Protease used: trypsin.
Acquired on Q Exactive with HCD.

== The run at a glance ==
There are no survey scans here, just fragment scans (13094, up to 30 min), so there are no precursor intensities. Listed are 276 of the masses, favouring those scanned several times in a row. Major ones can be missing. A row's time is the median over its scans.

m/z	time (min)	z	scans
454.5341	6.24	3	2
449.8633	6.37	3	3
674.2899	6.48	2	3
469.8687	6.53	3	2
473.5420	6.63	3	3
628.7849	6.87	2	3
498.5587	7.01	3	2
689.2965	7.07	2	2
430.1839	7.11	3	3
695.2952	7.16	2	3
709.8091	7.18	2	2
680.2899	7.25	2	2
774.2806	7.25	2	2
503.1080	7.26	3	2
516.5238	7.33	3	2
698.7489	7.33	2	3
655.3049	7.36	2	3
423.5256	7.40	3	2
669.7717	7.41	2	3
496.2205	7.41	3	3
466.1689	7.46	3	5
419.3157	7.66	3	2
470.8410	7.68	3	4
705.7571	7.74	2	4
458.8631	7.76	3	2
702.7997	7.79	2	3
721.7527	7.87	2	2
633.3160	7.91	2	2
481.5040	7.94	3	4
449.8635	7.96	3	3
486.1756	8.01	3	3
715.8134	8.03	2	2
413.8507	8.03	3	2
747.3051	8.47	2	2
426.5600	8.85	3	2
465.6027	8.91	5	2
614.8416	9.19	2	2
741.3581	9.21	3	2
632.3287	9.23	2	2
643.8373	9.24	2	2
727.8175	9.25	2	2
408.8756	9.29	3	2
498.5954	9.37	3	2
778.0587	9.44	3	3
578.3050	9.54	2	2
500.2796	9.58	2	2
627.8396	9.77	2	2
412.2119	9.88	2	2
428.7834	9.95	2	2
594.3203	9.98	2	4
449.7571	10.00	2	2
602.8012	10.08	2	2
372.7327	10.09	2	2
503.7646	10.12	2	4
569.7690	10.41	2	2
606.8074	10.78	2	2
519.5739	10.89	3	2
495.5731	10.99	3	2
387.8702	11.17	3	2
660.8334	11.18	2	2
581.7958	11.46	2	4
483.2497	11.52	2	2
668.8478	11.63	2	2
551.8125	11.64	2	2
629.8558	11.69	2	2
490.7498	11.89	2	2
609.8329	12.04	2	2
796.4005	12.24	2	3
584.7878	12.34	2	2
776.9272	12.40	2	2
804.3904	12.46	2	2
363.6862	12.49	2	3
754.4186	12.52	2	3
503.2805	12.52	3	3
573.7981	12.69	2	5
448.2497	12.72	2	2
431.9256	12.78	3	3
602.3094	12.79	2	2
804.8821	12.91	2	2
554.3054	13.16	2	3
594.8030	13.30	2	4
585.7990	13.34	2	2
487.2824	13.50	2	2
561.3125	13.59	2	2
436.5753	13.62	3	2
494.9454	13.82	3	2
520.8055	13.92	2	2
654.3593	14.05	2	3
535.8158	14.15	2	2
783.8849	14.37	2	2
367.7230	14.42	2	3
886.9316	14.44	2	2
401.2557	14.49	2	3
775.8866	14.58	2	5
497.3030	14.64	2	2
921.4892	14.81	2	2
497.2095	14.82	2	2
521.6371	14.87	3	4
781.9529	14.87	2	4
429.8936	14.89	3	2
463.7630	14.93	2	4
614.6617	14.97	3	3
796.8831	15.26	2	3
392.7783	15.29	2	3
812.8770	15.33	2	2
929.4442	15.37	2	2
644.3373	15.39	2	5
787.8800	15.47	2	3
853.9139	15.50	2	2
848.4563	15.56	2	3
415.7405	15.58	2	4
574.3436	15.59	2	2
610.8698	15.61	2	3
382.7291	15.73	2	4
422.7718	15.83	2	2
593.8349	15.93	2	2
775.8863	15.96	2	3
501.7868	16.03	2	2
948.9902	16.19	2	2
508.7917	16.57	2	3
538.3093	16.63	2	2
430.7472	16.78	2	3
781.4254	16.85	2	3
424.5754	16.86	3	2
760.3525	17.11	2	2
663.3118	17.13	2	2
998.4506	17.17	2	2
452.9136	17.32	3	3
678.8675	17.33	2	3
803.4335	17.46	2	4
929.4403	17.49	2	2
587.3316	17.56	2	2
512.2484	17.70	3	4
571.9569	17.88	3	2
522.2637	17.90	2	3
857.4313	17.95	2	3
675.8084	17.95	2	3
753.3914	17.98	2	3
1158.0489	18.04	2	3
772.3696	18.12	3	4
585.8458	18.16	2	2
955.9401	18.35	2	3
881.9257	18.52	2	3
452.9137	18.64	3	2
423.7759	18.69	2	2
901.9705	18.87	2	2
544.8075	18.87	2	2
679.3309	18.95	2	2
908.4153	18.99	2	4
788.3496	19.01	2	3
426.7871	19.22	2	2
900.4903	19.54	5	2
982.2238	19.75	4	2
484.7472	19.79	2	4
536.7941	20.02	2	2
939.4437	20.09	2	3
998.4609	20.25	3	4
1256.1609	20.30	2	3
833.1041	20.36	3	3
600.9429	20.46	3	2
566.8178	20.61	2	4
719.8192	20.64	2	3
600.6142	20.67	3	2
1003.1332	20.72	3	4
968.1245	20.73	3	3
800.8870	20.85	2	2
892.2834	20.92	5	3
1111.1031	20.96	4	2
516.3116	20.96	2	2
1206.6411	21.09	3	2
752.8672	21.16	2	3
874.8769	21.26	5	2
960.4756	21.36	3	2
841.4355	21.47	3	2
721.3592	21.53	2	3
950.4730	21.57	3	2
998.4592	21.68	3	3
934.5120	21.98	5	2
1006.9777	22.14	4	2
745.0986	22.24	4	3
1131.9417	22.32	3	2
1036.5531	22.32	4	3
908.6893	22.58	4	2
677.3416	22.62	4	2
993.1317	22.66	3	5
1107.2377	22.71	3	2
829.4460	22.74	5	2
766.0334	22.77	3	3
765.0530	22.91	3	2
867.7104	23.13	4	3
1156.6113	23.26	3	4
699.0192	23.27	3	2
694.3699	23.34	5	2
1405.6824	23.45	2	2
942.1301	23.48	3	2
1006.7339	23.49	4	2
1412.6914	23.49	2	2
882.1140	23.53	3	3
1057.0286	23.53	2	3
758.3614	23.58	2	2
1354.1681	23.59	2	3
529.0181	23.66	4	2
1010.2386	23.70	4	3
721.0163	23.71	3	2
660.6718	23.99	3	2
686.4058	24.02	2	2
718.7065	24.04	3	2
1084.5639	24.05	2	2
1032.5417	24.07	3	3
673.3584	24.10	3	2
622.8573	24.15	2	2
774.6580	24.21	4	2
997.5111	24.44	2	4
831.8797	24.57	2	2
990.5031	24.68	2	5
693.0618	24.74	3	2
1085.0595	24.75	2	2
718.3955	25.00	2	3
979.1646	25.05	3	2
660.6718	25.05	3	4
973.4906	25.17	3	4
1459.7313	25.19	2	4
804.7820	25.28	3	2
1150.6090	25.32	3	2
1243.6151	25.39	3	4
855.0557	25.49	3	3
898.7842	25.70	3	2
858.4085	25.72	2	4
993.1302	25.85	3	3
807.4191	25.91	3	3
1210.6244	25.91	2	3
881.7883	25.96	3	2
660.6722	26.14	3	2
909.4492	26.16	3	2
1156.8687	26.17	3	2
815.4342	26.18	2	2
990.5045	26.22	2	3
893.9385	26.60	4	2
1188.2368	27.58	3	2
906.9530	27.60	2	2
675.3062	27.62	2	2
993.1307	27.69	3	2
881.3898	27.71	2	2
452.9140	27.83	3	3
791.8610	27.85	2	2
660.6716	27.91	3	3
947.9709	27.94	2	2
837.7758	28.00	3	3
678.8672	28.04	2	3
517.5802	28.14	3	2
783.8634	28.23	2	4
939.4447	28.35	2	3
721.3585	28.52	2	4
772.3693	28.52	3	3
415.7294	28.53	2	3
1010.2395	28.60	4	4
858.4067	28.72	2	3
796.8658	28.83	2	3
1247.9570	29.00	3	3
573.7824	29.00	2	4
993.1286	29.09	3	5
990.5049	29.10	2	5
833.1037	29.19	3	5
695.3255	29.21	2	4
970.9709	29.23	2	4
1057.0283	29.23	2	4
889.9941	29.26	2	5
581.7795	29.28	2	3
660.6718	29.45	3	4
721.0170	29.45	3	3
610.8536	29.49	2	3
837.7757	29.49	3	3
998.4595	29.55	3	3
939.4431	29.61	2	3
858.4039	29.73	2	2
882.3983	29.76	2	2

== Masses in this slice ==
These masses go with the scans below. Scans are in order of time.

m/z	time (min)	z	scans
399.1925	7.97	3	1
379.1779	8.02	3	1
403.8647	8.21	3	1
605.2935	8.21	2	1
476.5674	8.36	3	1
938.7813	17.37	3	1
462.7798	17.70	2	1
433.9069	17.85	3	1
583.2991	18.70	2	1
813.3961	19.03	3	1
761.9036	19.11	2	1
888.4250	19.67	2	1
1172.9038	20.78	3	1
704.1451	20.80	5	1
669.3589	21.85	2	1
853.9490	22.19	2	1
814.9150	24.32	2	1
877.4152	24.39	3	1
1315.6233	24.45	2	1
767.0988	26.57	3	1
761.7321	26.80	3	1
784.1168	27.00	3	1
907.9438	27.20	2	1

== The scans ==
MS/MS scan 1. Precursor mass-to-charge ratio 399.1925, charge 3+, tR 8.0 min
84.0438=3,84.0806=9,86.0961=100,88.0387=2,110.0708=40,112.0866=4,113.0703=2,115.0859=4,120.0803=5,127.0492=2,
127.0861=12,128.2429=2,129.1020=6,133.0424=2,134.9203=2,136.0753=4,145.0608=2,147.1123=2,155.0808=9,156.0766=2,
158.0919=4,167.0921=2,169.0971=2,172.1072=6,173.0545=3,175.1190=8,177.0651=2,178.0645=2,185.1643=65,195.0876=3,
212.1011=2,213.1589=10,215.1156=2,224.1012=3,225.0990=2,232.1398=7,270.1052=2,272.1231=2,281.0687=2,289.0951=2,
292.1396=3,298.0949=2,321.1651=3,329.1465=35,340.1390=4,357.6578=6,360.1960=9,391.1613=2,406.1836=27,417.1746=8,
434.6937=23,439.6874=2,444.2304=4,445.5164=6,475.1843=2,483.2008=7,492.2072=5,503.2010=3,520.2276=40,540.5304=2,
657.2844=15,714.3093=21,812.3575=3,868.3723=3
Ions assigned: 86.0961 (immonium L/I); 185.1643 (a(2)); 520.2276 (y(4)); 110.0708 (immonium H); 329.1465 (y(5)++); 406.1836 (y(7)++); 434.6937 (y(8)++); 714.3093 (y(6)); 657.2844 (y(5)); 127.0861 (internal GP-CO); 213.1589 (b(2)); 360.1960 (y(3)); 155.0808 (internal GP); 175.1190 (y(1)); 232.1398 (y(2)); 483.2008 (y(9)-H2O++); 357.6578 (y(6)++); 492.2072 (y(9)++); 158.0919 (y(1)-NH3); 112.0866 (immonium R-NH3); 84.0438 (immonium Q-NH3); 292.1396 (internal PGH); 195.0876 (internal GH); 503.2010 (y(4)-NH3); 173.0545 (internal DG); 868.3723 (y(8)); 145.0608 (internal DG-CO); 298.0949 (internal HC(cam)); 88.0387 (immonium D); 212.1011 (internal GPG); 270.1052 (internal DGP); 215.1156 (y(2)-NH3); 289.0951 (internal C(cam)Q); 272.1231 (internal VDG); 167.0921 (internal GH-CO); 133.0424 (immonium C(cam))
Peptide call: LVDGPGHC(cam)QGR
Confidence: 99%

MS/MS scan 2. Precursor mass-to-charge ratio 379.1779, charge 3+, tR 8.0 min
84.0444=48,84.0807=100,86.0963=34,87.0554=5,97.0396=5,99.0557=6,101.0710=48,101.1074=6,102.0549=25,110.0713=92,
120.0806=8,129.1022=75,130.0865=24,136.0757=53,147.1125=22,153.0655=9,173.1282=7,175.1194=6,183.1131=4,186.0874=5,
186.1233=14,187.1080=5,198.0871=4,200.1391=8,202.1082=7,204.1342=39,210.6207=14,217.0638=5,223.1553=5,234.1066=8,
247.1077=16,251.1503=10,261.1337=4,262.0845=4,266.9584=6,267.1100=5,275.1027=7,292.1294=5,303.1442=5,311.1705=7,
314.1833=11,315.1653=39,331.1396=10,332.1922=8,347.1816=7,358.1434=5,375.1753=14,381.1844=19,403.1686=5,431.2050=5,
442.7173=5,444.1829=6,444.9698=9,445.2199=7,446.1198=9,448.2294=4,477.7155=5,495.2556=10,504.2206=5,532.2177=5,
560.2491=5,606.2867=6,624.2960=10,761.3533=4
Ions assigned: 84.0807 (immonium K-NH3); 110.0713 (immonium H); 129.1022 (y(1)-H2O); 136.0757 (immonium Y); 101.0710 (immonium Q); 84.0444 (immonium E-H2O); 315.1653 (y(3)-NH3); 204.1342 (y(2)); 86.0963 (immonium L/I); 102.0549 (immonium E); 130.0865 (y(1)-NH3); 147.1125 (y(1)); 381.1844 (y(6)++); 375.1753 (b(3)); 186.1233 (y(2)-H2O); 314.1833 (y(3)-H2O); 624.2960 (y(5)); 251.1503 (internal LH); 495.2556 (y(4)); 332.1922 (y(3)); 311.1705 (b(3)-CH4SO); 606.2867 (y(5)-H2O); 101.1074 (immonium K); 267.1100 (internal HE); 358.1434 (b(3)-NH3); 187.1080 (y(2)-NH3); 186.0874 (internal QG); 87.0554 (immonium N); 292.1294 (internal YQ); 223.1553 (internal LH-CO); 448.2294 (b(4)-CH4SO); 198.0871 (b(2)-CH4SO); 761.3533 (y(6)); 262.0845 (b(2))
Peptide call: M(ox)NLHEYQGK
Confidence: 99%

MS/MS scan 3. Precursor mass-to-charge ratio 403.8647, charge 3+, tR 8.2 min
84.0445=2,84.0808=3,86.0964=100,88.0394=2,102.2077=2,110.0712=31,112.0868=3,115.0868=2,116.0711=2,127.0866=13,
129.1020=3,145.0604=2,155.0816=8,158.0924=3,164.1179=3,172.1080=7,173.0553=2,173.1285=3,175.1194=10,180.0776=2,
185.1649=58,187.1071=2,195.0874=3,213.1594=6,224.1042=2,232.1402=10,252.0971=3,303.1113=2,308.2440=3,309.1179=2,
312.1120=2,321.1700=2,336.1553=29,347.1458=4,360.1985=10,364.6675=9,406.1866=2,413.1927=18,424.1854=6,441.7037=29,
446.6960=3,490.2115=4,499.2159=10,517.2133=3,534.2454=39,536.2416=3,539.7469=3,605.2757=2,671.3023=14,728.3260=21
Relative to scan 1, the neutral mass is about 14.02 Da heavier. Shared peaks include scan 1's b(2), y(1), y(2) and y(3). Shifted by that mass, divided by the ion's charge: that scan's y(4) to 534.2454, y(5) to 671.3023, y(5)++ to 336.1553, y(6) to 728.3260, y(6)++ to 364.6675.
Ions assigned: 86.0964 (immonium L/I); 185.1649 (a(2)); 534.2454 (y(4)); 110.0712 (immonium H); 336.1553 (y(5)++); 441.7037 (y(8)++); 728.3260 (y(6)); 413.1927 (y(7)++); 671.3023 (y(5)); 127.0866 (internal GP-CO); 232.1402 (y(2)); 360.1985 (y(3)); 499.2159 (y(9)++); 175.1194 (y(1)); 364.6675 (y(6)++); 155.0816 (internal GP); 213.1594 (b(2)); 490.2115 (y(9)-H2O++); 112.0868 (immonium R-NH3); 517.2133 (y(4)-NH3); 158.0924 (y(1)-NH3); 195.0874 (internal GH); 539.7469 (y(10)-H2O++); 312.1120 (internal HC(pam)); 173.0553 (internal DG); 145.0604 (internal DG-CO); 303.1113 (internal C(pam)Q); 88.0394 (immonium D); 84.0445 (immonium Q-NH3)
Peptide call: LVDGPGHC(pam)QGR
Confidence: 90%

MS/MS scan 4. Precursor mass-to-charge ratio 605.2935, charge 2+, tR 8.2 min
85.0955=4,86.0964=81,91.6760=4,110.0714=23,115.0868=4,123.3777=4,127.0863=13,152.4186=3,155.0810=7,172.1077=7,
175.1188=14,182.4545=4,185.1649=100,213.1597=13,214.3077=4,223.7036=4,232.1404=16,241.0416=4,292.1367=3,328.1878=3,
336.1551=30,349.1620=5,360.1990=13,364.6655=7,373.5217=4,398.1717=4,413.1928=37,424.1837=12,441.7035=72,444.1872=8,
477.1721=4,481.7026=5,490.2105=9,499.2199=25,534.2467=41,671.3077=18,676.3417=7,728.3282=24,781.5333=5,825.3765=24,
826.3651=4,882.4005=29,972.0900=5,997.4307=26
Same neutral mass as scan 3, in a different charge state and at about the same time. Recurring here: scan 3's y(4), y(5), y(5)++, y(6), y(6)++, y(7)++, y(8)++ and y(9)++.
Ions assigned: 185.1649 (a(2)); 86.0964 (immonium L/I); 441.7035 (y(8)++); 534.2467 (y(4)); 413.1928 (y(7)++); 336.1551 (y(5)++); 882.4005 (y(8)); 997.4307 (y(9)); 499.2199 (y(9)++); 825.3765 (y(7)); 728.3282 (y(6)); 110.0714 (immonium H); 671.3077 (y(5)); 232.1404 (y(2)); 175.1188 (y(1)); 360.1990 (y(3)); 213.1597 (b(2)); 127.0863 (internal GP-CO); 490.2105 (y(9)-H2O++); 155.0810 (internal GP); 676.3417 (b(7)); 364.6655 (y(6)++); 349.1620 (internal GPGH); 328.1878 (b(3))
Peptide call: LVDGPGHC(pam)QGR
Confidence: 90%

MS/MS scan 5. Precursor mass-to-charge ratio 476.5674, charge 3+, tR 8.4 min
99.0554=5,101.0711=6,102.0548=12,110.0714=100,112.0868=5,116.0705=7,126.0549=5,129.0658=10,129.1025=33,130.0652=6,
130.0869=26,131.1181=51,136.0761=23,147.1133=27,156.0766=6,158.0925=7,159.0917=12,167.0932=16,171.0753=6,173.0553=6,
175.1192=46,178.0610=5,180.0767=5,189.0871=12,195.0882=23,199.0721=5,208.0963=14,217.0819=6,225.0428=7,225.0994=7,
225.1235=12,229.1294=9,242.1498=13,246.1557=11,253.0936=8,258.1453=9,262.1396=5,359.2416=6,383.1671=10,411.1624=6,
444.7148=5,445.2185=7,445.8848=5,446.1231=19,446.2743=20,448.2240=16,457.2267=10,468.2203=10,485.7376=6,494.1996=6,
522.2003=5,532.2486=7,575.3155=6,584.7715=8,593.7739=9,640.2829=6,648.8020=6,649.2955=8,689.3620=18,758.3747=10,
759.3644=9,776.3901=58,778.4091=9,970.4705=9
Ions assigned: 110.0714 (immonium H); 776.3901 (y(7)); 175.1192 (y(1)); 195.0882 (internal GH); 446.2743 (y(4)); 689.3620 (y(6)); 167.0932 (internal GH-CO); 448.2240 (y(8)-H2O++); 242.1498 (b(2)); 189.0871 (internal SE-CO); 225.1235 (b(2)-NH3); 102.0548 (immonium E); 246.1557 (y(2)); 758.3747 (y(7)-H2O); 457.2267 (y(8)++); 970.4705 (y(9)); 229.1294 (y(2)-NH3); 759.3644 (y(7)-NH3); 593.7739 (y(11)++); 649.2955 (y(12)-NH3++); 584.7715 (y(11)-H2O++); 158.0925 (y(1)-NH3); 225.0994 (internal HS); 359.2416 (y(3)); 411.1624 (internal SEGH); 575.3155 (y(5)); 217.0819 (internal SE); 485.7376 (y(9)++); 101.0711 (immonium Q); 648.8020 (y(12)-H2O++); 199.0721 (internal SE-H2O); 112.0868 (immonium R-NH3)
Peptide call: LQSEGHSNESLAR
Confidence: 99%

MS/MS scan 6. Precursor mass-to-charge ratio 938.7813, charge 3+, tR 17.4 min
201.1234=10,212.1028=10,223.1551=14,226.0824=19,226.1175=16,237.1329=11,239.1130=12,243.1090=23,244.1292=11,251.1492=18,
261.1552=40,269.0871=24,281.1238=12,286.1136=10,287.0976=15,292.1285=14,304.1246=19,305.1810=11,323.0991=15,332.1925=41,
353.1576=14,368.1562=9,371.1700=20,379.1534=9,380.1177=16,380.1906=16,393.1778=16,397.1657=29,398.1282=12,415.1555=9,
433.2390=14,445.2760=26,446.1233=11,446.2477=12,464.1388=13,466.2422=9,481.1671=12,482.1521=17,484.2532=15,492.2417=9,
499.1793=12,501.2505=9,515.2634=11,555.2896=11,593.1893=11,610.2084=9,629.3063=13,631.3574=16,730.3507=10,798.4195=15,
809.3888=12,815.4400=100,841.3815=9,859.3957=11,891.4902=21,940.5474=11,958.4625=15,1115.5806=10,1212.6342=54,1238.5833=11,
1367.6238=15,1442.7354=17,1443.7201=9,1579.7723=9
Ions assigned: 815.4400 (y(7)); 1212.6342 (y(12)); 332.1925 (y(3)); 261.1552 (y(2)); 445.2760 (y(4)); 269.0871 (b(3)-H2O); 371.1700 (internal PSW); 1442.7354 (y(14)); 393.1778 (internal TYQ); 631.3574 (y(5)); 798.4195 (y(7)-NH3); 287.0976 (b(3)); 484.2532 (internal PSWL); 353.1576 (internal PSW-H2O); 499.1793 (b(5)-NH3); 398.1282 (b(4)-NH3); 244.1292 (y(2)-NH3); 555.2896 (internal PSWLA); 1115.5806 (y(11)); 212.1028 (internal PGG); 841.3815 (b(15)-H2O++); 1579.7723 (y(15)); 492.2417 (internal VTYQ); 415.1555 (b(4)); 466.2422 (internal QVHT); 368.1562 (internal HTE)
Peptide call: GDNQTEVTYQVHTEPGGSVPSWLANK
Confidence: 90%

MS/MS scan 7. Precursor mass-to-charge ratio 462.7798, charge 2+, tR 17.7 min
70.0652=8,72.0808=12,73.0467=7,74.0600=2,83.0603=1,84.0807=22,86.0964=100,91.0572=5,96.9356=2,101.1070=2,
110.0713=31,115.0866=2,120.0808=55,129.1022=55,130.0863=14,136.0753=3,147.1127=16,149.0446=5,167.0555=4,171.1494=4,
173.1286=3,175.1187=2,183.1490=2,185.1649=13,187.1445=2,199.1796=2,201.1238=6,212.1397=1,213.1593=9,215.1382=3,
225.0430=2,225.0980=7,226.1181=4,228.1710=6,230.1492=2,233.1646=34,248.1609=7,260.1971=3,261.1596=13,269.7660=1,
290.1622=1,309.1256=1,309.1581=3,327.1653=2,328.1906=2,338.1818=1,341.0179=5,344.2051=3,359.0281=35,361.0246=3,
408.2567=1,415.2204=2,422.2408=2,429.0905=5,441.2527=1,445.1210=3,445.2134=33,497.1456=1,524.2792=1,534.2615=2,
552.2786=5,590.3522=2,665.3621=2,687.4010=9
Ions assigned: 86.0964 (immonium L/I); 129.1022 (y(1)-H2O); 110.0713 (immonium H); 84.0807 (immonium K-NH3); 147.1127 (y(1)); 130.0863 (y(1)-NH3); 72.0808 (immonium V); 225.0980 (b(2)); 552.2786 (b(5)); 260.1971 (y(2)); 534.2615 (b(5)-H2O); 665.3621 (b(6)); 101.1070 (immonium K); 415.2204 (internal SIVD); 338.1818 (b(3)); 524.2792 (a(5))
Peptide call: HSIVDLLK
Confidence: 65%

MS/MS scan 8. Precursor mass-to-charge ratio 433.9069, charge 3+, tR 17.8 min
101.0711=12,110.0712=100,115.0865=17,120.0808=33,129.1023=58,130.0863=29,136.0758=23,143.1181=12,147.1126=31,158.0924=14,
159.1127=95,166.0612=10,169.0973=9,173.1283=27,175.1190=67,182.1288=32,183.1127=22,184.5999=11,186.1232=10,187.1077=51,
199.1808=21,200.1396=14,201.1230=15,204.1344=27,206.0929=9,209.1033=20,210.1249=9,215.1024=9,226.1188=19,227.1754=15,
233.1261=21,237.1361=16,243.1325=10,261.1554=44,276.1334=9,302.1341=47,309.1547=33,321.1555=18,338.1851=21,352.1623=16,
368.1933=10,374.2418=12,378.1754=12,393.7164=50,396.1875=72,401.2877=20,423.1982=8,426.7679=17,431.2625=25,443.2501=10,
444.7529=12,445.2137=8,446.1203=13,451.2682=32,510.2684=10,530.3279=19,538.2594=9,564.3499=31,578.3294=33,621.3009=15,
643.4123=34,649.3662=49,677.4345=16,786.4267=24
Ions assigned: 110.0712 (immonium H); 129.1023 (y(1)-H2O); 187.1077 (y(2)-NH3); 393.7164 (y(8)++); 649.3662 (y(7)); 302.1341 (internal SVD); 261.1554 (y(3)); 578.3294 (y(6)); 120.0808 (immonium F); 147.1126 (y(1)); 130.0863 (y(1)-NH3); 173.1283 (a(2)); 204.1344 (y(2)); 431.2625 (y(5)); 786.4267 (y(8)); 183.1127 (b(2)-H2O); 352.1623 (internal DVH); 201.1230 (b(2)); 374.2418 (y(4)); 443.2501 (y(9)++); 186.1232 (y(2)-H2O); 276.1334 (internal AFG); 423.1982 (internal DVHA)
Peptide call: ISVDVHAFGLGGK
Confidence: 99%

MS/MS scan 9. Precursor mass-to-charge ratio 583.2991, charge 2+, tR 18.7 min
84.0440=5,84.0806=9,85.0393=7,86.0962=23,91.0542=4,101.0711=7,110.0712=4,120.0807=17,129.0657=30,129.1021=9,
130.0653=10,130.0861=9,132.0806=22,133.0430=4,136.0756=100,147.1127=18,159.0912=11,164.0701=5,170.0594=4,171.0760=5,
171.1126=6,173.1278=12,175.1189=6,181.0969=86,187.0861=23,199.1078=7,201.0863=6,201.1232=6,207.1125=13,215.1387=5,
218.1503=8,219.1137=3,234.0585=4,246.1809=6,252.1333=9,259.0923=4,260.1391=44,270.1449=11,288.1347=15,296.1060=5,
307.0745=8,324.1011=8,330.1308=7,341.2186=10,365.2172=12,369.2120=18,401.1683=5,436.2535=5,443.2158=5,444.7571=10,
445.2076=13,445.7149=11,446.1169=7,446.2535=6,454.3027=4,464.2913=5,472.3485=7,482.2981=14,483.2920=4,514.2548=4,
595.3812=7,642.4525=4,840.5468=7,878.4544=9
Ions assigned: 260.1391 (a(2)); 86.0962 (immonium L/I); 147.1127 (y(1)); 120.0807 (immonium F); 288.1347 (b(2)); 365.2172 (y(3)); 159.0912 (immonium W); 129.1021 (y(1)-H2O); 878.4544 (y(8)); 130.0861 (y(1)-NH3); 84.0806 (immonium K-NH3); 218.1503 (y(2)); 330.1308 (internal AEE); 201.1232 (y(2)-NH3); 84.0440 (immonium E-H2O); 436.2535 (y(4)); 443.2158 (internal AEEI)
Peptide call: TWAEEIAFAK
Confidence: 99%

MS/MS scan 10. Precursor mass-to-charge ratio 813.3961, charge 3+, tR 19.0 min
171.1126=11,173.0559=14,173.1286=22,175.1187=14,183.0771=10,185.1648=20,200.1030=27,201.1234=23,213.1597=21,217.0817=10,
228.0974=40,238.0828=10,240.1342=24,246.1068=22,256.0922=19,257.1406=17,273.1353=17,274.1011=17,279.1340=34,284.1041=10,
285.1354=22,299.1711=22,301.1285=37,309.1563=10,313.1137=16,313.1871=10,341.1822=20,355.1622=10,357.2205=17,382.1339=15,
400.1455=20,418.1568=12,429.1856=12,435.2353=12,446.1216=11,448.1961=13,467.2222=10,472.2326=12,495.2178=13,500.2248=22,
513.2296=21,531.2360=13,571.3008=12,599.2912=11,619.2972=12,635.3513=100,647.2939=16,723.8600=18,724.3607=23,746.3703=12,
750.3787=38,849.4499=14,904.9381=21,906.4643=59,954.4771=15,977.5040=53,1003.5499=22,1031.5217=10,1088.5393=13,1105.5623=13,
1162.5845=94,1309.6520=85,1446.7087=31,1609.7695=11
Ions assigned: 635.3513 (y(5)); 1162.5845 (y(11)); 1309.6520 (y(12)); 906.4643 (y(8)); 977.5040 (y(9)); 750.3787 (y(6)); 301.1285 (internal YH); 279.1340 (y(2)); 1446.7087 (y(13)); 200.1030 (internal AQ); 724.3607 (y(13)++ isotope); 201.1234 (internal SL); 299.1711 (internal VAQ); 173.1286 (internal SL-CO); 500.2248 (internal AQYH); 246.1068 (a(3)); 285.1354 (internal HF); 904.9381 (y(16)++); 213.1597 (internal LV); 513.2296 (b(6)-H2O); 185.1648 (internal LV-CO); 400.1455 (b(5)-H2O); 256.0922 (b(3)-H2O); 723.8600 (y(13)++); 273.1353 (internal YH-CO); 274.1011 (b(3)); 257.1406 (internal HF-CO); 313.1137 (b(4)-H2O); 954.4771 (y(17)++); 849.4499 (y(7)); 173.0559 (b(2)); 531.2360 (b(6)); 448.1961 (internal YHF); 1088.5393 (y(10)-NH3); 1105.5623 (y(10)); 429.1856 (internal QYH); 418.1568 (b(5)); 435.2353 (y(3)); 1609.7695 (y(14)); 171.1126 (internal VA); 217.0817 (internal DT)
Peptide call: GDTGSLVAQYHFGQAGVDSLRPY
Confidence: 99%

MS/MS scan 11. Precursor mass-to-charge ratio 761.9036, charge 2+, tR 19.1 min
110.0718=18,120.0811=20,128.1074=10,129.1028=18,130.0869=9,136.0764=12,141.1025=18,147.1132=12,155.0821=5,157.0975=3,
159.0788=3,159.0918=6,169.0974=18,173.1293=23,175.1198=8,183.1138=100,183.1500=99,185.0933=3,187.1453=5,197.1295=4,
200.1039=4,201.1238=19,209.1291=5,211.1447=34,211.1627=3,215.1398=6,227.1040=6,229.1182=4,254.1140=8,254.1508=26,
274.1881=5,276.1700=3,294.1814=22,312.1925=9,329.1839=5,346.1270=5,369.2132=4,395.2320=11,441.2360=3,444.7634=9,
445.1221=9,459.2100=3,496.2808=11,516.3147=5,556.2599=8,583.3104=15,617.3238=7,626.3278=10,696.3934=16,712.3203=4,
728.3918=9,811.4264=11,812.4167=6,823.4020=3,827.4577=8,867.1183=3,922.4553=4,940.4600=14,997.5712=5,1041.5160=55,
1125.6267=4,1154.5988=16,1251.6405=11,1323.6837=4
Ions assigned: 183.1138 (b(2)-H2O); 183.1500 (internal PI-CO); 1041.5160 (y(9)); 211.1447 (internal PI); 254.1508 (b(3)-H2O); 173.1293 (a(2)); 294.1814 (y(2)); 120.0811 (immonium F); 201.1238 (b(2)); 169.0974 (internal AP); 141.1025 (internal AP-CO); 129.1028 (y(1)-H2O); 1154.5988 (y(10)); 696.3934 (y(6)); 583.3104 (y(5)); 940.4600 (y(8)); 147.1132 (y(1)); 496.2808 (y(4)); 811.4264 (y(7)); 395.2320 (y(3)); 1251.6405 (y(11)); 626.3278 (y(11)++); 312.1925 (internal PIT); 130.0869 (y(1)-NH3); 556.2599 (internal PITEN(deam)); 617.3238 (y(11)-H2O++); 215.1398 (internal IT); 346.1270 (internal TEN(deam)); 187.1453 (internal IT-CO); 197.1295 (internal IT-H2O); 229.1182 (internal N(deam)L); 369.2132 (b(4)); 922.4553 (y(8)-H2O); 441.2360 (internal PITE); 276.1700 (y(2)-H2O); 459.2100 (internal ITEN(deam))
Peptide call: VTAPITEN(deam)LSTTFK
Confidence: 99%

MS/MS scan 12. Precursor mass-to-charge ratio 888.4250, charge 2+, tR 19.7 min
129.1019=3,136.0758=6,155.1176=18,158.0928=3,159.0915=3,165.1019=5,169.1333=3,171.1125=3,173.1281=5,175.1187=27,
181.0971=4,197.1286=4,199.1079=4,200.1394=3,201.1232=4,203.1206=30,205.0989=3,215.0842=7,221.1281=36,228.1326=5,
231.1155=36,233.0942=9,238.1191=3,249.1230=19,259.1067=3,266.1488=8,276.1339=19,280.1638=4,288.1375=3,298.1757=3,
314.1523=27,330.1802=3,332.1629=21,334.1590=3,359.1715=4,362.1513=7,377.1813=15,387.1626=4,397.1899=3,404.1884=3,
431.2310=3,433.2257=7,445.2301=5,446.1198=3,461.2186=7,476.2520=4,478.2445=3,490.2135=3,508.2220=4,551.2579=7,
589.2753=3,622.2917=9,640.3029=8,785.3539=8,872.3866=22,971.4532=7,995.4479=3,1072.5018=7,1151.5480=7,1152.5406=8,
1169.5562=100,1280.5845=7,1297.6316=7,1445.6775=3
Ions assigned: 1169.5562 (y(10)); 221.1281 (internal TF-CO); 231.1155 (b(2)); 203.1206 (a(2)); 175.1187 (y(1)); 314.1523 (b(3)-H2O); 872.3866 (y(7)); 332.1629 (b(3)); 276.1339 (internal FQ); 249.1230 (internal TF); 377.1813 (internal TFQ); 233.0942 (internal MT); 622.2917 (y(5)); 785.3539 (y(6)); 640.3029 (y(11)-H2O++); 1280.5845 (y(11)-NH3); 461.2186 (b(4)-H2O); 1151.5480 (y(10)-H2O); 1072.5018 (y(9)); 215.0842 (internal MT-H2O); 971.4532 (y(8)); 551.2579 (y(4)); 136.0758 (immonium Y); 173.1281 (internal TV-CO); 359.1715 (internal TFQ-H2O); 280.1638 (internal PTV-H2O); 199.1079 (internal PT); 181.0971 (internal PT-H2O); 387.1626 (y(3)-NH3); 508.2220 (internal MTFQ); 201.1232 (internal TV); 205.0989 (internal MT-CO); 298.1757 (internal PTV); 404.1884 (y(3)); 158.0928 (y(1)-NH3); 171.1125 (internal PT-CO); 589.2753 (b(5)-H2O)
Peptide call: VMTFQPTVSYAFNDR
Confidence: 99%

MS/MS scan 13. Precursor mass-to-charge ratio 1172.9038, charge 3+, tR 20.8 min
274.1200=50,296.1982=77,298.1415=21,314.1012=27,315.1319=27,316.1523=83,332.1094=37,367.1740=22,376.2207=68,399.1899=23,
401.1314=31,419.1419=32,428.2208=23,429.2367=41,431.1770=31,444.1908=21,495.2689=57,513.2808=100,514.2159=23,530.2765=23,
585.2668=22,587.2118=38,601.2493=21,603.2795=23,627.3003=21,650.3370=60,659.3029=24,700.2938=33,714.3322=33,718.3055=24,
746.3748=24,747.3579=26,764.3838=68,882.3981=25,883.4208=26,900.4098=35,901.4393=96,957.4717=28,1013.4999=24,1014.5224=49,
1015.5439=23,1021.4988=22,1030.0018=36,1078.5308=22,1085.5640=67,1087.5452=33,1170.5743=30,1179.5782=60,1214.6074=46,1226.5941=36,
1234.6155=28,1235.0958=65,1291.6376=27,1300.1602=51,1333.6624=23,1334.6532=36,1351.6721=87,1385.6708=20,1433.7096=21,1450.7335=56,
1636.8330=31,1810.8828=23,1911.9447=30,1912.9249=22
Ions assigned: 513.2808 (y(4)); 901.4393 (y(7)); 1351.6721 (y(11)); 316.1523 (internal TVD); 296.1982 (b(3)-H2O); 376.2207 (y(3)); 764.3838 (y(6)); 1085.5640 (y(9)); 1235.0958 (y(21)-NH3++); 650.3370 (y(5)); 1179.5782 (y(20)++); 495.2689 (y(4)-H2O); 1450.7335 (y(12)); 1300.1602 (y(22)++); 274.1200 (internal SW); 1014.5224 (y(8)); 1214.6074 (y(10)); 429.2367 (b(4)); 332.1094 (internal DTD); 1030.0018 (y(17)++); 1334.6532 (y(11)-NH3); 900.4098 (b(8)-H2O); 714.3322 (b(7)-H2O); 419.1419 (internal DTDS); 1636.8330 (y(14)); 431.1770 (internal VDTD); 1170.5743 (y(20)-H2O++); 1911.9447 (y(16)); 1234.6155 (y(21)-H2O++); 314.1012 (internal DTD-H2O); 315.1319 (internal QGE); 1291.6376 (y(22)-NH3++); 883.4208 (y(7)-H2O); 747.3579 (y(6)-NH3); 746.3748 (y(6)-H2O); 1013.4999 (b(9)-H2O); 1333.6624 (y(11)-H2O); 1810.8828 (y(15)); 1021.4988 (y(17)-NH3++); 367.1740 (internal HTQ); 627.3003 (b(6)-H2O); 298.1415 (internal TVD-H2O); 1433.7096 (y(12)-NH3)
Peptide call: LTVDTDSWLQGEIFTC(pam)SVVHEALHNHHTQK
Confidence: 90%

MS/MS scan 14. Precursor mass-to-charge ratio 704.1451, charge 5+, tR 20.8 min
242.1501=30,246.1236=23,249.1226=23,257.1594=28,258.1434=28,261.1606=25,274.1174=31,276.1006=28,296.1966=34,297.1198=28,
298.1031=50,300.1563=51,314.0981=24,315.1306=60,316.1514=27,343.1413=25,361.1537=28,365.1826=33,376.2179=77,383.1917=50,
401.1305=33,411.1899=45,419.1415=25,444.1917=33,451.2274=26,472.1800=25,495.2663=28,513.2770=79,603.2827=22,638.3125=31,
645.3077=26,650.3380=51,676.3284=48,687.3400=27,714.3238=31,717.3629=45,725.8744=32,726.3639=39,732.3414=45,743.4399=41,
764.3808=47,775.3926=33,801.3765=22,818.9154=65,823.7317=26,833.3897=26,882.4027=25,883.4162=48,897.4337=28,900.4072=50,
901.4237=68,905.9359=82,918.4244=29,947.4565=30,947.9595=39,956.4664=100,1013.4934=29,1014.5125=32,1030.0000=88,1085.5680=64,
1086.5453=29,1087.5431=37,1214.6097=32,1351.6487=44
The same neutral mass as scan 13, in a different charge state and at about the same time. Shared peaks include scan 13's y(5), y(6), y(7), y(8), y(9), y(10), y(11) and y(17)++.
Ions assigned: 956.4664 (y(16)++); 1030.0000 (y(17)++); 905.9359 (y(15)++); 513.2770 (y(4)); 376.2179 (y(3)); 901.4237 (y(7)); 818.9154 (y(14)++); 1085.5680 (y(9)); 315.1306 (internal QGE); 650.3380 (y(5)); 300.1563 (internal GEI); 900.4072 (b(8)-H2O); 676.3284 (y(11)++); 883.4162 (y(7)-H2O); 764.3808 (y(6)); 717.3629 (y(12)-NH3++); 732.3414 (b(7)); 1351.6487 (y(11)); 947.9595 (y(16)-NH3++); 296.1966 (b(3)-H2O); 775.3926 (y(13)++); 725.8744 (y(12)++); 1014.5125 (y(8)); 1214.6097 (y(10)); 274.1174 (internal SW); 714.3238 (b(7)-H2O); 947.4565 (y(16)-H2O++); 242.1501 (internal LQ); 1086.5453 (y(18)++); 1013.4934 (b(9)-H2O); 918.4244 (b(8)); 495.2663 (y(4)-H2O); 258.1434 (y(2)-NH3); 361.1537 (internal C(pam)SV); 276.1006 (internal TC(pam)); 257.1594 (y(2)-H2O); 297.1198 (internal QGE-H2O); 897.4337 (y(15)-NH3++); 316.1514 (internal TVD); 451.2274 (y(7)++); 645.3077 (b(6)); 343.1413 (internal C(pam)SV-H2O); 261.1606 (internal IF); 419.1415 (internal DTDS); 249.1226 (internal FT); 246.1236 (internal SW-CO)
Peptide call: LTVDTDSWLQGEIFTC(pam)SVVHEALHNHHTQK
Confidence: 90%

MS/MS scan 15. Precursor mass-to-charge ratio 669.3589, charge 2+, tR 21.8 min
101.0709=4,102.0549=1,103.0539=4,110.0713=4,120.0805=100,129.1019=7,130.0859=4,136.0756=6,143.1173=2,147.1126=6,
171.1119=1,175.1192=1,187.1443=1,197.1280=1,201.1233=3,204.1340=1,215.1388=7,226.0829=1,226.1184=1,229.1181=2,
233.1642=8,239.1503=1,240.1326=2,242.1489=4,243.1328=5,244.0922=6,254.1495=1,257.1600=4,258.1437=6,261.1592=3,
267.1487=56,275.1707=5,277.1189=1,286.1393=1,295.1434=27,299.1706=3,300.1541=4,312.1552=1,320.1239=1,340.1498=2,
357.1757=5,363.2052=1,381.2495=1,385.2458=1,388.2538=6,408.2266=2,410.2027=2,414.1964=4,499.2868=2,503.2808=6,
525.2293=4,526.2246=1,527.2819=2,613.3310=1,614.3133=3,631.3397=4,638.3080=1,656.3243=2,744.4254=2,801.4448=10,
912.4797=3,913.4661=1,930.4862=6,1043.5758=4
Ions assigned: 120.0805 (immonium F); 267.1487 (a(2)); 295.1434 (b(2)); 801.4448 (y(7)); 233.1642 (internal FL-CO); 129.1019 (y(1)-H2O); 215.1388 (internal LE-CO); 503.2808 (y(4)); 258.1437 (y(2)-NH3); 147.1126 (y(1)); 930.4862 (y(8)); 244.0922 (internal QD); 388.2538 (y(3)); 243.1328 (internal LE); 275.1707 (y(2)); 357.1757 (internal LQD); 101.0709 (immonium Q); 257.1600 (y(2)-H2O); 130.0859 (y(1)-NH3); 242.1489 (internal LQ); 414.1964 (internal GLQD); 1043.5758 (y(9)); 631.3397 (y(5)); 300.1541 (internal LEG); 261.1592 (internal FL); 201.1233 (internal DL-CO); 299.1706 (internal GLQ); 614.3133 (y(5)-NH3); 912.4797 (y(8)-H2O); 143.1173 (internal GL-CO); 408.2266 (b(3)); 229.1181 (internal DL); 744.4254 (y(6)); 171.1119 (internal GL); 102.0549 (immonium E); 913.4661 (y(8)-NH3); 613.3310 (y(5)-H2O)
Peptide call: FFLEGLQDLQK
Confidence: 99%

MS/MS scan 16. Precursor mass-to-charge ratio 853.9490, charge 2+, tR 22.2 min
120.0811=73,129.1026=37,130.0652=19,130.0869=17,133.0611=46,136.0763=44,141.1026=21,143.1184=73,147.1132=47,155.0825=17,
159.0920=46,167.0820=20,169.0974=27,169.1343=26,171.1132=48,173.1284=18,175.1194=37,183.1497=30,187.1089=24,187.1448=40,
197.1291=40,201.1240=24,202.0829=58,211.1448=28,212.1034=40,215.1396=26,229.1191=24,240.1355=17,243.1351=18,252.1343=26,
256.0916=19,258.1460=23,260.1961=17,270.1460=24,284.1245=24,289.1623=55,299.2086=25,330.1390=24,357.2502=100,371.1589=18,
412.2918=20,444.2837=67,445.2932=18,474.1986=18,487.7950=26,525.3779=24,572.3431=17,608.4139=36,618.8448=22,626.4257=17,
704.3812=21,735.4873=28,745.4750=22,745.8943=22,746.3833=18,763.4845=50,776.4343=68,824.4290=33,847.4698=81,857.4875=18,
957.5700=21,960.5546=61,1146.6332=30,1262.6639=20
Ions assigned: 357.2502 (y(3)); 847.4698 (y(8)); 143.1184 (a(2)); 120.0811 (immonium F); 776.4343 (y(7)); 444.2837 (y(4)); 960.5546 (y(9)); 171.1132 (b(2)); 147.1132 (y(1)); 159.0920 (immonium W); 129.1026 (y(1)-H2O); 1146.6332 (y(10)); 258.1460 (b(3)); 260.1961 (y(2)); 130.0869 (y(1)-NH3); 572.3431 (y(5)); 240.1355 (b(3)-H2O)
Peptide call: GLSNSTWLAGFQSPLK picked at isotope +1
Confidence: 98%

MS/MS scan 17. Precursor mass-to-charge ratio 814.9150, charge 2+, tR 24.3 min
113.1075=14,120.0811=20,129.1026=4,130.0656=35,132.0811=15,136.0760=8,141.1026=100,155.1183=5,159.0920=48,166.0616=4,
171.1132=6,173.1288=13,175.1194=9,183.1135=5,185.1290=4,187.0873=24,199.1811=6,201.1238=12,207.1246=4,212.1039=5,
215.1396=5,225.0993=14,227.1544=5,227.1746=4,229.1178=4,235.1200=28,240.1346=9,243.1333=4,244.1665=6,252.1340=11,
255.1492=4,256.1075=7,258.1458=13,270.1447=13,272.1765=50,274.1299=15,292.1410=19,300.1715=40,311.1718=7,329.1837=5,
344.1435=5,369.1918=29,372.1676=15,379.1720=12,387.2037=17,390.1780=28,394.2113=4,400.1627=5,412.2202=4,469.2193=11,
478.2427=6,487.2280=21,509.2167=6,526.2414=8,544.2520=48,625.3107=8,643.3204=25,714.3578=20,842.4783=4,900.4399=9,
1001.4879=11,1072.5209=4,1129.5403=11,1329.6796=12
Ions assigned: 272.1765 (a(2)); 544.2520 (y(5)); 159.0920 (immonium W); 300.1715 (b(2)); 369.1918 (b(3)-H2O); 390.1780 (y(3)); 235.1200 (internal PH); 643.3204 (y(6)); 487.2280 (y(4)); 714.3578 (y(7)); 120.0811 (immonium F); 292.1410 (internal GPH); 387.2037 (b(3)); 372.1676 (y(3)-H2O); 225.0993 (internal HS); 258.1458 (internal SLG); 173.1288 (internal SL-CO); 201.1238 (internal SL); 379.1720 (internal GPHS); 1001.4879 (y(9)); 469.2193 (y(4)-H2O); 1129.5403 (y(11)); 900.4399 (y(8)); 240.1346 (internal SLG-H2O); 526.2414 (y(5)-H2O); 625.3107 (y(6)-H2O); 171.1132 (internal LG); 183.1135 (internal SL-H2O); 329.1837 (internal SLGA); 1072.5209 (y(10)); 207.1246 (internal PH-CO)
Peptide call: IWSLGATWAVGPHSF
Confidence: 99%

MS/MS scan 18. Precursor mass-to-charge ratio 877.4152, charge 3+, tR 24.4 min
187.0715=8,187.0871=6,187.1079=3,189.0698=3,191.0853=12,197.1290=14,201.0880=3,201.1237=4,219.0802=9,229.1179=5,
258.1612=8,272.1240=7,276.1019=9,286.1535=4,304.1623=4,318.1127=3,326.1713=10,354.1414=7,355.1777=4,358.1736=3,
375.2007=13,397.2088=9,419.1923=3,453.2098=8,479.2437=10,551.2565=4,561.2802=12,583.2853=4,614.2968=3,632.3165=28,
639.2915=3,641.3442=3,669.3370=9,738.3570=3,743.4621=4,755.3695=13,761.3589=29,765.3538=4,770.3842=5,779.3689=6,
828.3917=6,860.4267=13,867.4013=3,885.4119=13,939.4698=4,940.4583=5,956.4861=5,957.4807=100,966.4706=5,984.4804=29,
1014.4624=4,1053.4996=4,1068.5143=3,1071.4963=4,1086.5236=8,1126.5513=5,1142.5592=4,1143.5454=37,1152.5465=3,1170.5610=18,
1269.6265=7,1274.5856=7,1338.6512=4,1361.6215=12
Ions assigned: 957.4807 (y(8)); 1143.5454 (y(10)); 984.4804 (b(9)); 761.3589 (y(6)); 632.3165 (y(5)); 1170.5610 (b(10)); 197.1290 (internal PV); 375.2007 (y(3)); 885.4119 (b(8)); 860.4267 (y(7)); 1361.6215 (y(12)); 561.2802 (y(4)); 191.0853 (internal SM-CO); 479.2437 (y(8)++); 326.1713 (internal EPV); 397.2088 (internal PVEA); 219.0802 (internal SM); 276.1019 (internal SMG); 669.3370 (b(6)); 1086.5236 (y(9)); 187.0715 (internal GE); 453.2098 (internal HTDV); 354.1414 (internal HTD); 272.1240 (b(3)); 1274.5856 (y(11)); 1269.6265 (b(11)); 956.4861 (a(9)); 770.3842 (b(7)); 229.1179 (internal VE); 966.4706 (b(9)-H2O); 940.4583 (y(8)-NH3); 1338.6512 (b(12)-H2O); 286.1535 (y(2)-H2O); 304.1623 (y(2)); 1142.5592 (a(10)); 939.4698 (y(8)-H2O); 583.2853 (internal PVEAW); 201.1237 (internal VE-CO); 187.1079 (internal VS); 1068.5143 (y(9)-H2O); 867.4013 (b(8)-H2O); 318.1127 (internal MGE); 641.3442 (a(6)); 189.0698 (internal MG); 358.1736 (y(3)-NH3); 201.0880 (internal EA); 1152.5465 (b(10)-H2O); 419.1923 (b(4))
Peptide call: GVDFIHTDVWVSMGEPVEAWAER
Confidence: 99%

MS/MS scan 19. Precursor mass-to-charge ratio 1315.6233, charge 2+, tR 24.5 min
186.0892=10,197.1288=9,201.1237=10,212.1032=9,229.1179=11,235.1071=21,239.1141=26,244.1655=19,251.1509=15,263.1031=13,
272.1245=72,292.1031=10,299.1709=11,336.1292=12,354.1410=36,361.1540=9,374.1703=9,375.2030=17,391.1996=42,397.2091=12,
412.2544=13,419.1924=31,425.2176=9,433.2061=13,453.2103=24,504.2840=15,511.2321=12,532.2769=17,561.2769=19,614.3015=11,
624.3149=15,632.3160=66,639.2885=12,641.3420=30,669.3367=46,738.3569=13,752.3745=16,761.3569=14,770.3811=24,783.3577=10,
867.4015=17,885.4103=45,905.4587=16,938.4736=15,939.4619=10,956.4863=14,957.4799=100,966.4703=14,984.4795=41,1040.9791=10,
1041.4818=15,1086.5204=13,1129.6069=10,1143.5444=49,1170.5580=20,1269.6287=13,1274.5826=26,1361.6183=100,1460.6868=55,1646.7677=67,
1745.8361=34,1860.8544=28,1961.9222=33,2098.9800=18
The same neutral mass as scan 18, at another charge and at about the same time. Recurring here: scan 18's y(4), y(5), y(6), y(8), y(9), y(10), y(11) and y(12).
Ions assigned: 957.4799 (y(8)); 1361.6183 (y(12)); 272.1245 (b(3)); 1646.7677 (y(14)); 632.3160 (y(5)); 1460.6868 (y(13)); 1143.5444 (y(10)); 669.3367 (b(6)); 885.4103 (b(8)); 391.1996 (a(4)); 984.4795 (b(9)); 354.1410 (internal HTD); 1745.8361 (y(15)); 1961.9222 (y(17)); 419.1924 (b(4)); 641.3420 (a(6)); 1860.8544 (y(16)); 239.1141 (internal HT); 1274.5826 (y(11)); 453.2103 (internal HTDV); 770.3811 (b(7)); 235.1071 (internal DF-CO); 1170.5580 (b(10)); 561.2769 (y(4)); 2098.9800 (y(18)); 375.2030 (y(3)); 532.2769 (b(5)); 867.4015 (b(8)-H2O); 752.3745 (b(7)-H2O); 251.1509 (internal IH); 504.2840 (a(5)); 1041.4818 (y(18)-NH3++); 956.4863 (a(9)); 966.4703 (b(9)-H2O); 761.3569 (y(6)); 1269.6287 (b(11)); 1086.5204 (y(9)); 263.1031 (internal DF); 336.1292 (internal HTD-H2O); 397.2091 (internal PVEA); 614.3015 (y(5)-H2O); 229.1179 (internal VE); 201.1237 (internal VE-CO); 1040.9791 (y(18)-H2O++); 939.4619 (y(8)-H2O); 197.1288 (internal PV)
Peptide call: GVDFIHTDVWVSMGEPVEAWAER
Confidence: 99%

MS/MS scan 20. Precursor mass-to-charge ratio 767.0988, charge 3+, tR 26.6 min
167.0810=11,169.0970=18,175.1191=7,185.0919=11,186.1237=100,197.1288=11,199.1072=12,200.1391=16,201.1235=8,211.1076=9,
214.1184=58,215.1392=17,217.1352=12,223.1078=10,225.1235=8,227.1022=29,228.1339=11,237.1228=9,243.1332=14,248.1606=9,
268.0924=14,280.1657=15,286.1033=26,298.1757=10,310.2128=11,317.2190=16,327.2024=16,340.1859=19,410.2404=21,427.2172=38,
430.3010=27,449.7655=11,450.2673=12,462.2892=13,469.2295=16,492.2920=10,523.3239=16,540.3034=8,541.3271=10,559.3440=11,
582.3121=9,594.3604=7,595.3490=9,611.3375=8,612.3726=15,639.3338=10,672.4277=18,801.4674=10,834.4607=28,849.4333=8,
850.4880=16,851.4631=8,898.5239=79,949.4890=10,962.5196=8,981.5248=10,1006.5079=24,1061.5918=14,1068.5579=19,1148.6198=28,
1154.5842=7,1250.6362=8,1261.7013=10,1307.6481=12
Ions assigned: 186.1237 (a(2)); 898.5239 (y(8)); 214.1184 (b(2)); 427.2172 (internal PSLE); 227.1022 (internal PE); 1148.6198 (y(10)); 430.3010 (y(4)); 410.2404 (b(4)-H2O); 340.1859 (internal PEI); 169.0970 (internal AP); 672.4277 (y(6)); 215.1392 (internal IT); 327.2024 (b(3)); 469.2295 (internal PEIE); 523.3239 (b(5)-H2O); 317.2190 (y(3)); 280.1657 (internal PSL-H2O); 612.3726 (b(6)); 243.1332 (internal LE); 1061.5918 (y(9)); 450.2673 (y(8)++ isotope); 199.1072 (internal PE-CO); 559.3440 (y(5)); 185.0919 (internal PS); 197.1288 (internal IT-H2O); 167.0810 (internal PS-H2O); 449.7655 (y(8)++); 298.1757 (internal PSL); 639.3338 (internal PEIELG); 801.4674 (y(7)); 1261.7013 (y(11)); 582.3121 (internal PEIEL); 595.3490 (b(6)-NH3); 225.1235 (internal LE-H2O); 201.1235 (internal SL); 540.3034 (internal PSLEI); 594.3604 (b(6)-H2O)
Peptide call: NVITLAPSLEISYPEIELGLK
Confidence: 99%
Likely co-fragmented peptide: DSTYSMSSTLTLTK, 2+, precursor 767.87. Ions: 248.1606 (y(2)); 462.2892 (y(4)); 850.4880 (y(8)); 981.5248 (y(9)); 1068.5579 (y(10))

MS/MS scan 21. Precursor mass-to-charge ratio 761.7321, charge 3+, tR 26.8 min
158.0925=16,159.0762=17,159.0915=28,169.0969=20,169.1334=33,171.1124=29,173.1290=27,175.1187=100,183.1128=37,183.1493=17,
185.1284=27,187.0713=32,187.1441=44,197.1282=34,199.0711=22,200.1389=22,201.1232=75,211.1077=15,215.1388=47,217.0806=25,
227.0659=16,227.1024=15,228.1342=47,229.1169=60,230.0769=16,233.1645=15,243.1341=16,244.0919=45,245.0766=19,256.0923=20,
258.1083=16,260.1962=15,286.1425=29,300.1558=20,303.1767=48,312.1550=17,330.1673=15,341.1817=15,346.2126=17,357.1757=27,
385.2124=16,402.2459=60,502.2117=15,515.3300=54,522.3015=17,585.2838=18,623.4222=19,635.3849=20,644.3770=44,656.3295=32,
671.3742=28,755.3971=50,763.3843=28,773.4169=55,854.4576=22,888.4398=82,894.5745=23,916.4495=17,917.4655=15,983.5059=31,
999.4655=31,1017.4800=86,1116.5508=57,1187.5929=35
Ions assigned: 175.1187 (y(1)); 1017.4800 (y(8)); 888.4398 (y(7)); 201.1232 (internal VE-CO); 229.1169 (internal VE); 402.2459 (y(3)); 1116.5508 (y(9)); 773.4169 (y(6)); 515.3300 (y(4)); 755.3971 (b(8)); 303.1767 (y(2)); 228.1342 (b(3)); 215.1388 (internal EL-CO); 644.3770 (y(5)); 1187.5929 (y(10)); 656.3295 (b(7)); 187.0713 (internal DA); 983.5059 (b(10)); 999.4655 (y(8)-H2O); 171.1124 (internal AV); 357.1757 (b(4)); 185.1284 (internal IA); 217.0806 (internal ED-CO); 854.4576 (b(9)); 200.1389 (a(3)); 300.1558 (internal LDA); 245.0766 (internal ED); 585.2838 (b(6)); 159.0762 (internal DA-CO); 385.2124 (y(3)-NH3); 243.1341 (internal EL); 227.0659 (internal ED-H2O); 158.0925 (y(1)-NH3); 211.1077 (internal VE-H2O)
Peptide call: AGVELDAVVEIAVEDEEIVQR
Confidence: 99%

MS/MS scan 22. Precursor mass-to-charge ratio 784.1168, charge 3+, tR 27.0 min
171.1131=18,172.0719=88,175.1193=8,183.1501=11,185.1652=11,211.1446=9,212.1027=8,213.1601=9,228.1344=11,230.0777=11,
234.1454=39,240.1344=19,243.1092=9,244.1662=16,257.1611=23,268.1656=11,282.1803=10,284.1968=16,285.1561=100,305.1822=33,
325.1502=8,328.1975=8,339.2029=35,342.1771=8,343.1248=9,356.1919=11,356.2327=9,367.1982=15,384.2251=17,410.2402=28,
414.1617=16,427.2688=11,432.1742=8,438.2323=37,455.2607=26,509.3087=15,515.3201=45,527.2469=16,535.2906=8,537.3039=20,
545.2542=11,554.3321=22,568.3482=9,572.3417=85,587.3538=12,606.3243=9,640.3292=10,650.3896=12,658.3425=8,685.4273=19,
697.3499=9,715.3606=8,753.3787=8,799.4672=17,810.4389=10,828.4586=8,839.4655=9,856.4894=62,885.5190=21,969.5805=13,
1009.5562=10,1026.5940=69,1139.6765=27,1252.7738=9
Ions assigned: 285.1561 (b(3)); 172.0719 (b(2)); 572.3417 (y(6)); 1026.5940 (y(11)); 856.4894 (y(9)); 515.3201 (y(5)); 234.1454 (y(2)); 438.2323 (b(5)-NH3); 339.2029 (internal GPLA); 305.1822 (y(3)); 1139.6765 (y(12)); 455.2607 (b(5)); 257.1611 (a(3)); 554.3321 (b(6)); 537.3039 (b(6)-NH3); 685.4273 (y(7)); 171.1131 (internal VA); 799.4672 (y(8)); 384.2251 (b(4)); 284.1968 (internal LVA); 367.1982 (b(4)-NH3); 969.5805 (y(10)); 650.3896 (b(7)-NH3); 427.2688 (a(5)); 183.1501 (internal PL-CO); 268.1656 (internal LGP); 185.1652 (internal LV-CO); 228.1344 (internal NL); 282.1803 (internal PLA); 211.1446 (internal PL); 356.2327 (a(4)); 839.4655 (y(9)-NH3); 213.1601 (internal LV); 1252.7738 (y(13)); 342.1771 (internal GLGN)
Peptide call: GNLVAVISDGTAILGLGNLGPLASK
Confidence: 99%

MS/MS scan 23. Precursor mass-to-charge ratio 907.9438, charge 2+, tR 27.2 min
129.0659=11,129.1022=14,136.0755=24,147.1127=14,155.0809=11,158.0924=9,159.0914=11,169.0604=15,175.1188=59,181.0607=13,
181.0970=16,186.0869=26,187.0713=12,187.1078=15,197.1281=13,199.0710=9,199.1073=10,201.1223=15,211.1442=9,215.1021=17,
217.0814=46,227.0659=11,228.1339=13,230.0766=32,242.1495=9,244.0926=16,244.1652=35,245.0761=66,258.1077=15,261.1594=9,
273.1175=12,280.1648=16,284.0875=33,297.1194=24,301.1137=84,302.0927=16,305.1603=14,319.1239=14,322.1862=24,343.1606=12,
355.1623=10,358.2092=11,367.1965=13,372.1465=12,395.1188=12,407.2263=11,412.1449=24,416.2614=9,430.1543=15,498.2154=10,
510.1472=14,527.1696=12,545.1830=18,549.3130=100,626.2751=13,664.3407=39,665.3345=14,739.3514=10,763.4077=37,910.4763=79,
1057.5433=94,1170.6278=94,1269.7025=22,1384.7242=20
Ions assigned: 549.3130 (y(4)); 1057.5433 (y(8)); 1170.6278 (y(9)); 301.1137 (internal GQD); 910.4763 (y(7)); 245.0761 (b(2)); 175.1188 (y(1)); 217.0814 (a(2)); 664.3407 (y(5)); 763.4077 (y(6)); 284.0875 (b(3)-H2O); 230.0766 (internal DN); 186.0869 (internal GQ); 322.1862 (y(2)); 412.1449 (b(4)-H2O); 1269.7025 (y(10)); 1384.7242 (y(11)); 545.1830 (b(5)); 215.1021 (internal DV); 244.0926 (internal QD); 169.0604 (internal EG-H2O); 430.1543 (b(4)); 187.1078 (internal DV-CO); 305.1603 (y(2)-NH3); 228.1339 (internal NI); 527.1696 (b(5)-H2O); 343.1606 (internal QDV); 187.0713 (internal EG); 227.0659 (b(2)-H2O); 158.0924 (y(1)-NH3); 261.1594 (internal LF)
Peptide call: DEGQDVLFFVDNIFR picked at isotope +1
Confidence: 99%

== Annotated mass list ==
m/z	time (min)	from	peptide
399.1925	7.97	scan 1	LVDGPGHC(cam)QGR
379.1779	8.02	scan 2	M(ox)NLHEYQGK
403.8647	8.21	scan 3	LVDGPGHC(pam)QGR
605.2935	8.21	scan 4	LVDGPGHC(pam)QGR
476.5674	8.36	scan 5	LQSEGHSNESLAR
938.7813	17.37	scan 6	GDNQTEVTYQVHTEPGGSVPSWLANK
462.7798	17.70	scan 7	HSIVDLLK (uncertain)
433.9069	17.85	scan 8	ISVDVHAFGLGGK
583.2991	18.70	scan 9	TWAEEIAFAK
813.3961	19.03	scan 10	GDTGSLVAQYHFGQAGVDSLRPY
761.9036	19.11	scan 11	VTAPITEN(deam)LSTTFK
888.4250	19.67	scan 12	VMTFQPTVSYAFNDR
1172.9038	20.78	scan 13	LTVDTDSWLQGEIFTC(pam)SVVHEALHNHHTQK
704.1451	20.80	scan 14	LTVDTDSWLQGEIFTC(pam)SVVHEALHNHHTQK
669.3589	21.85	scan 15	FFLEGLQDLQK
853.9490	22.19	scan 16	GLSNSTWLAGFQSPLK picked at isotope +1
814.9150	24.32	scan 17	IWSLGATWAVGPHSF
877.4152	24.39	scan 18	GVDFIHTDVWVSMGEPVEAWAER
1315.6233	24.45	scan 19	GVDFIHTDVWVSMGEPVEAWAER
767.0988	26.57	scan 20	NVITLAPSLEISYPEIELGLK
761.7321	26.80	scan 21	AGVELDAVVEIAVEDEEIVQR
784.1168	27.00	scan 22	GNLVAVISDGTAILGLGNLGPLASK
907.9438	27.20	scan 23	DEGQDVLFFVDNIFR picked at isotope +1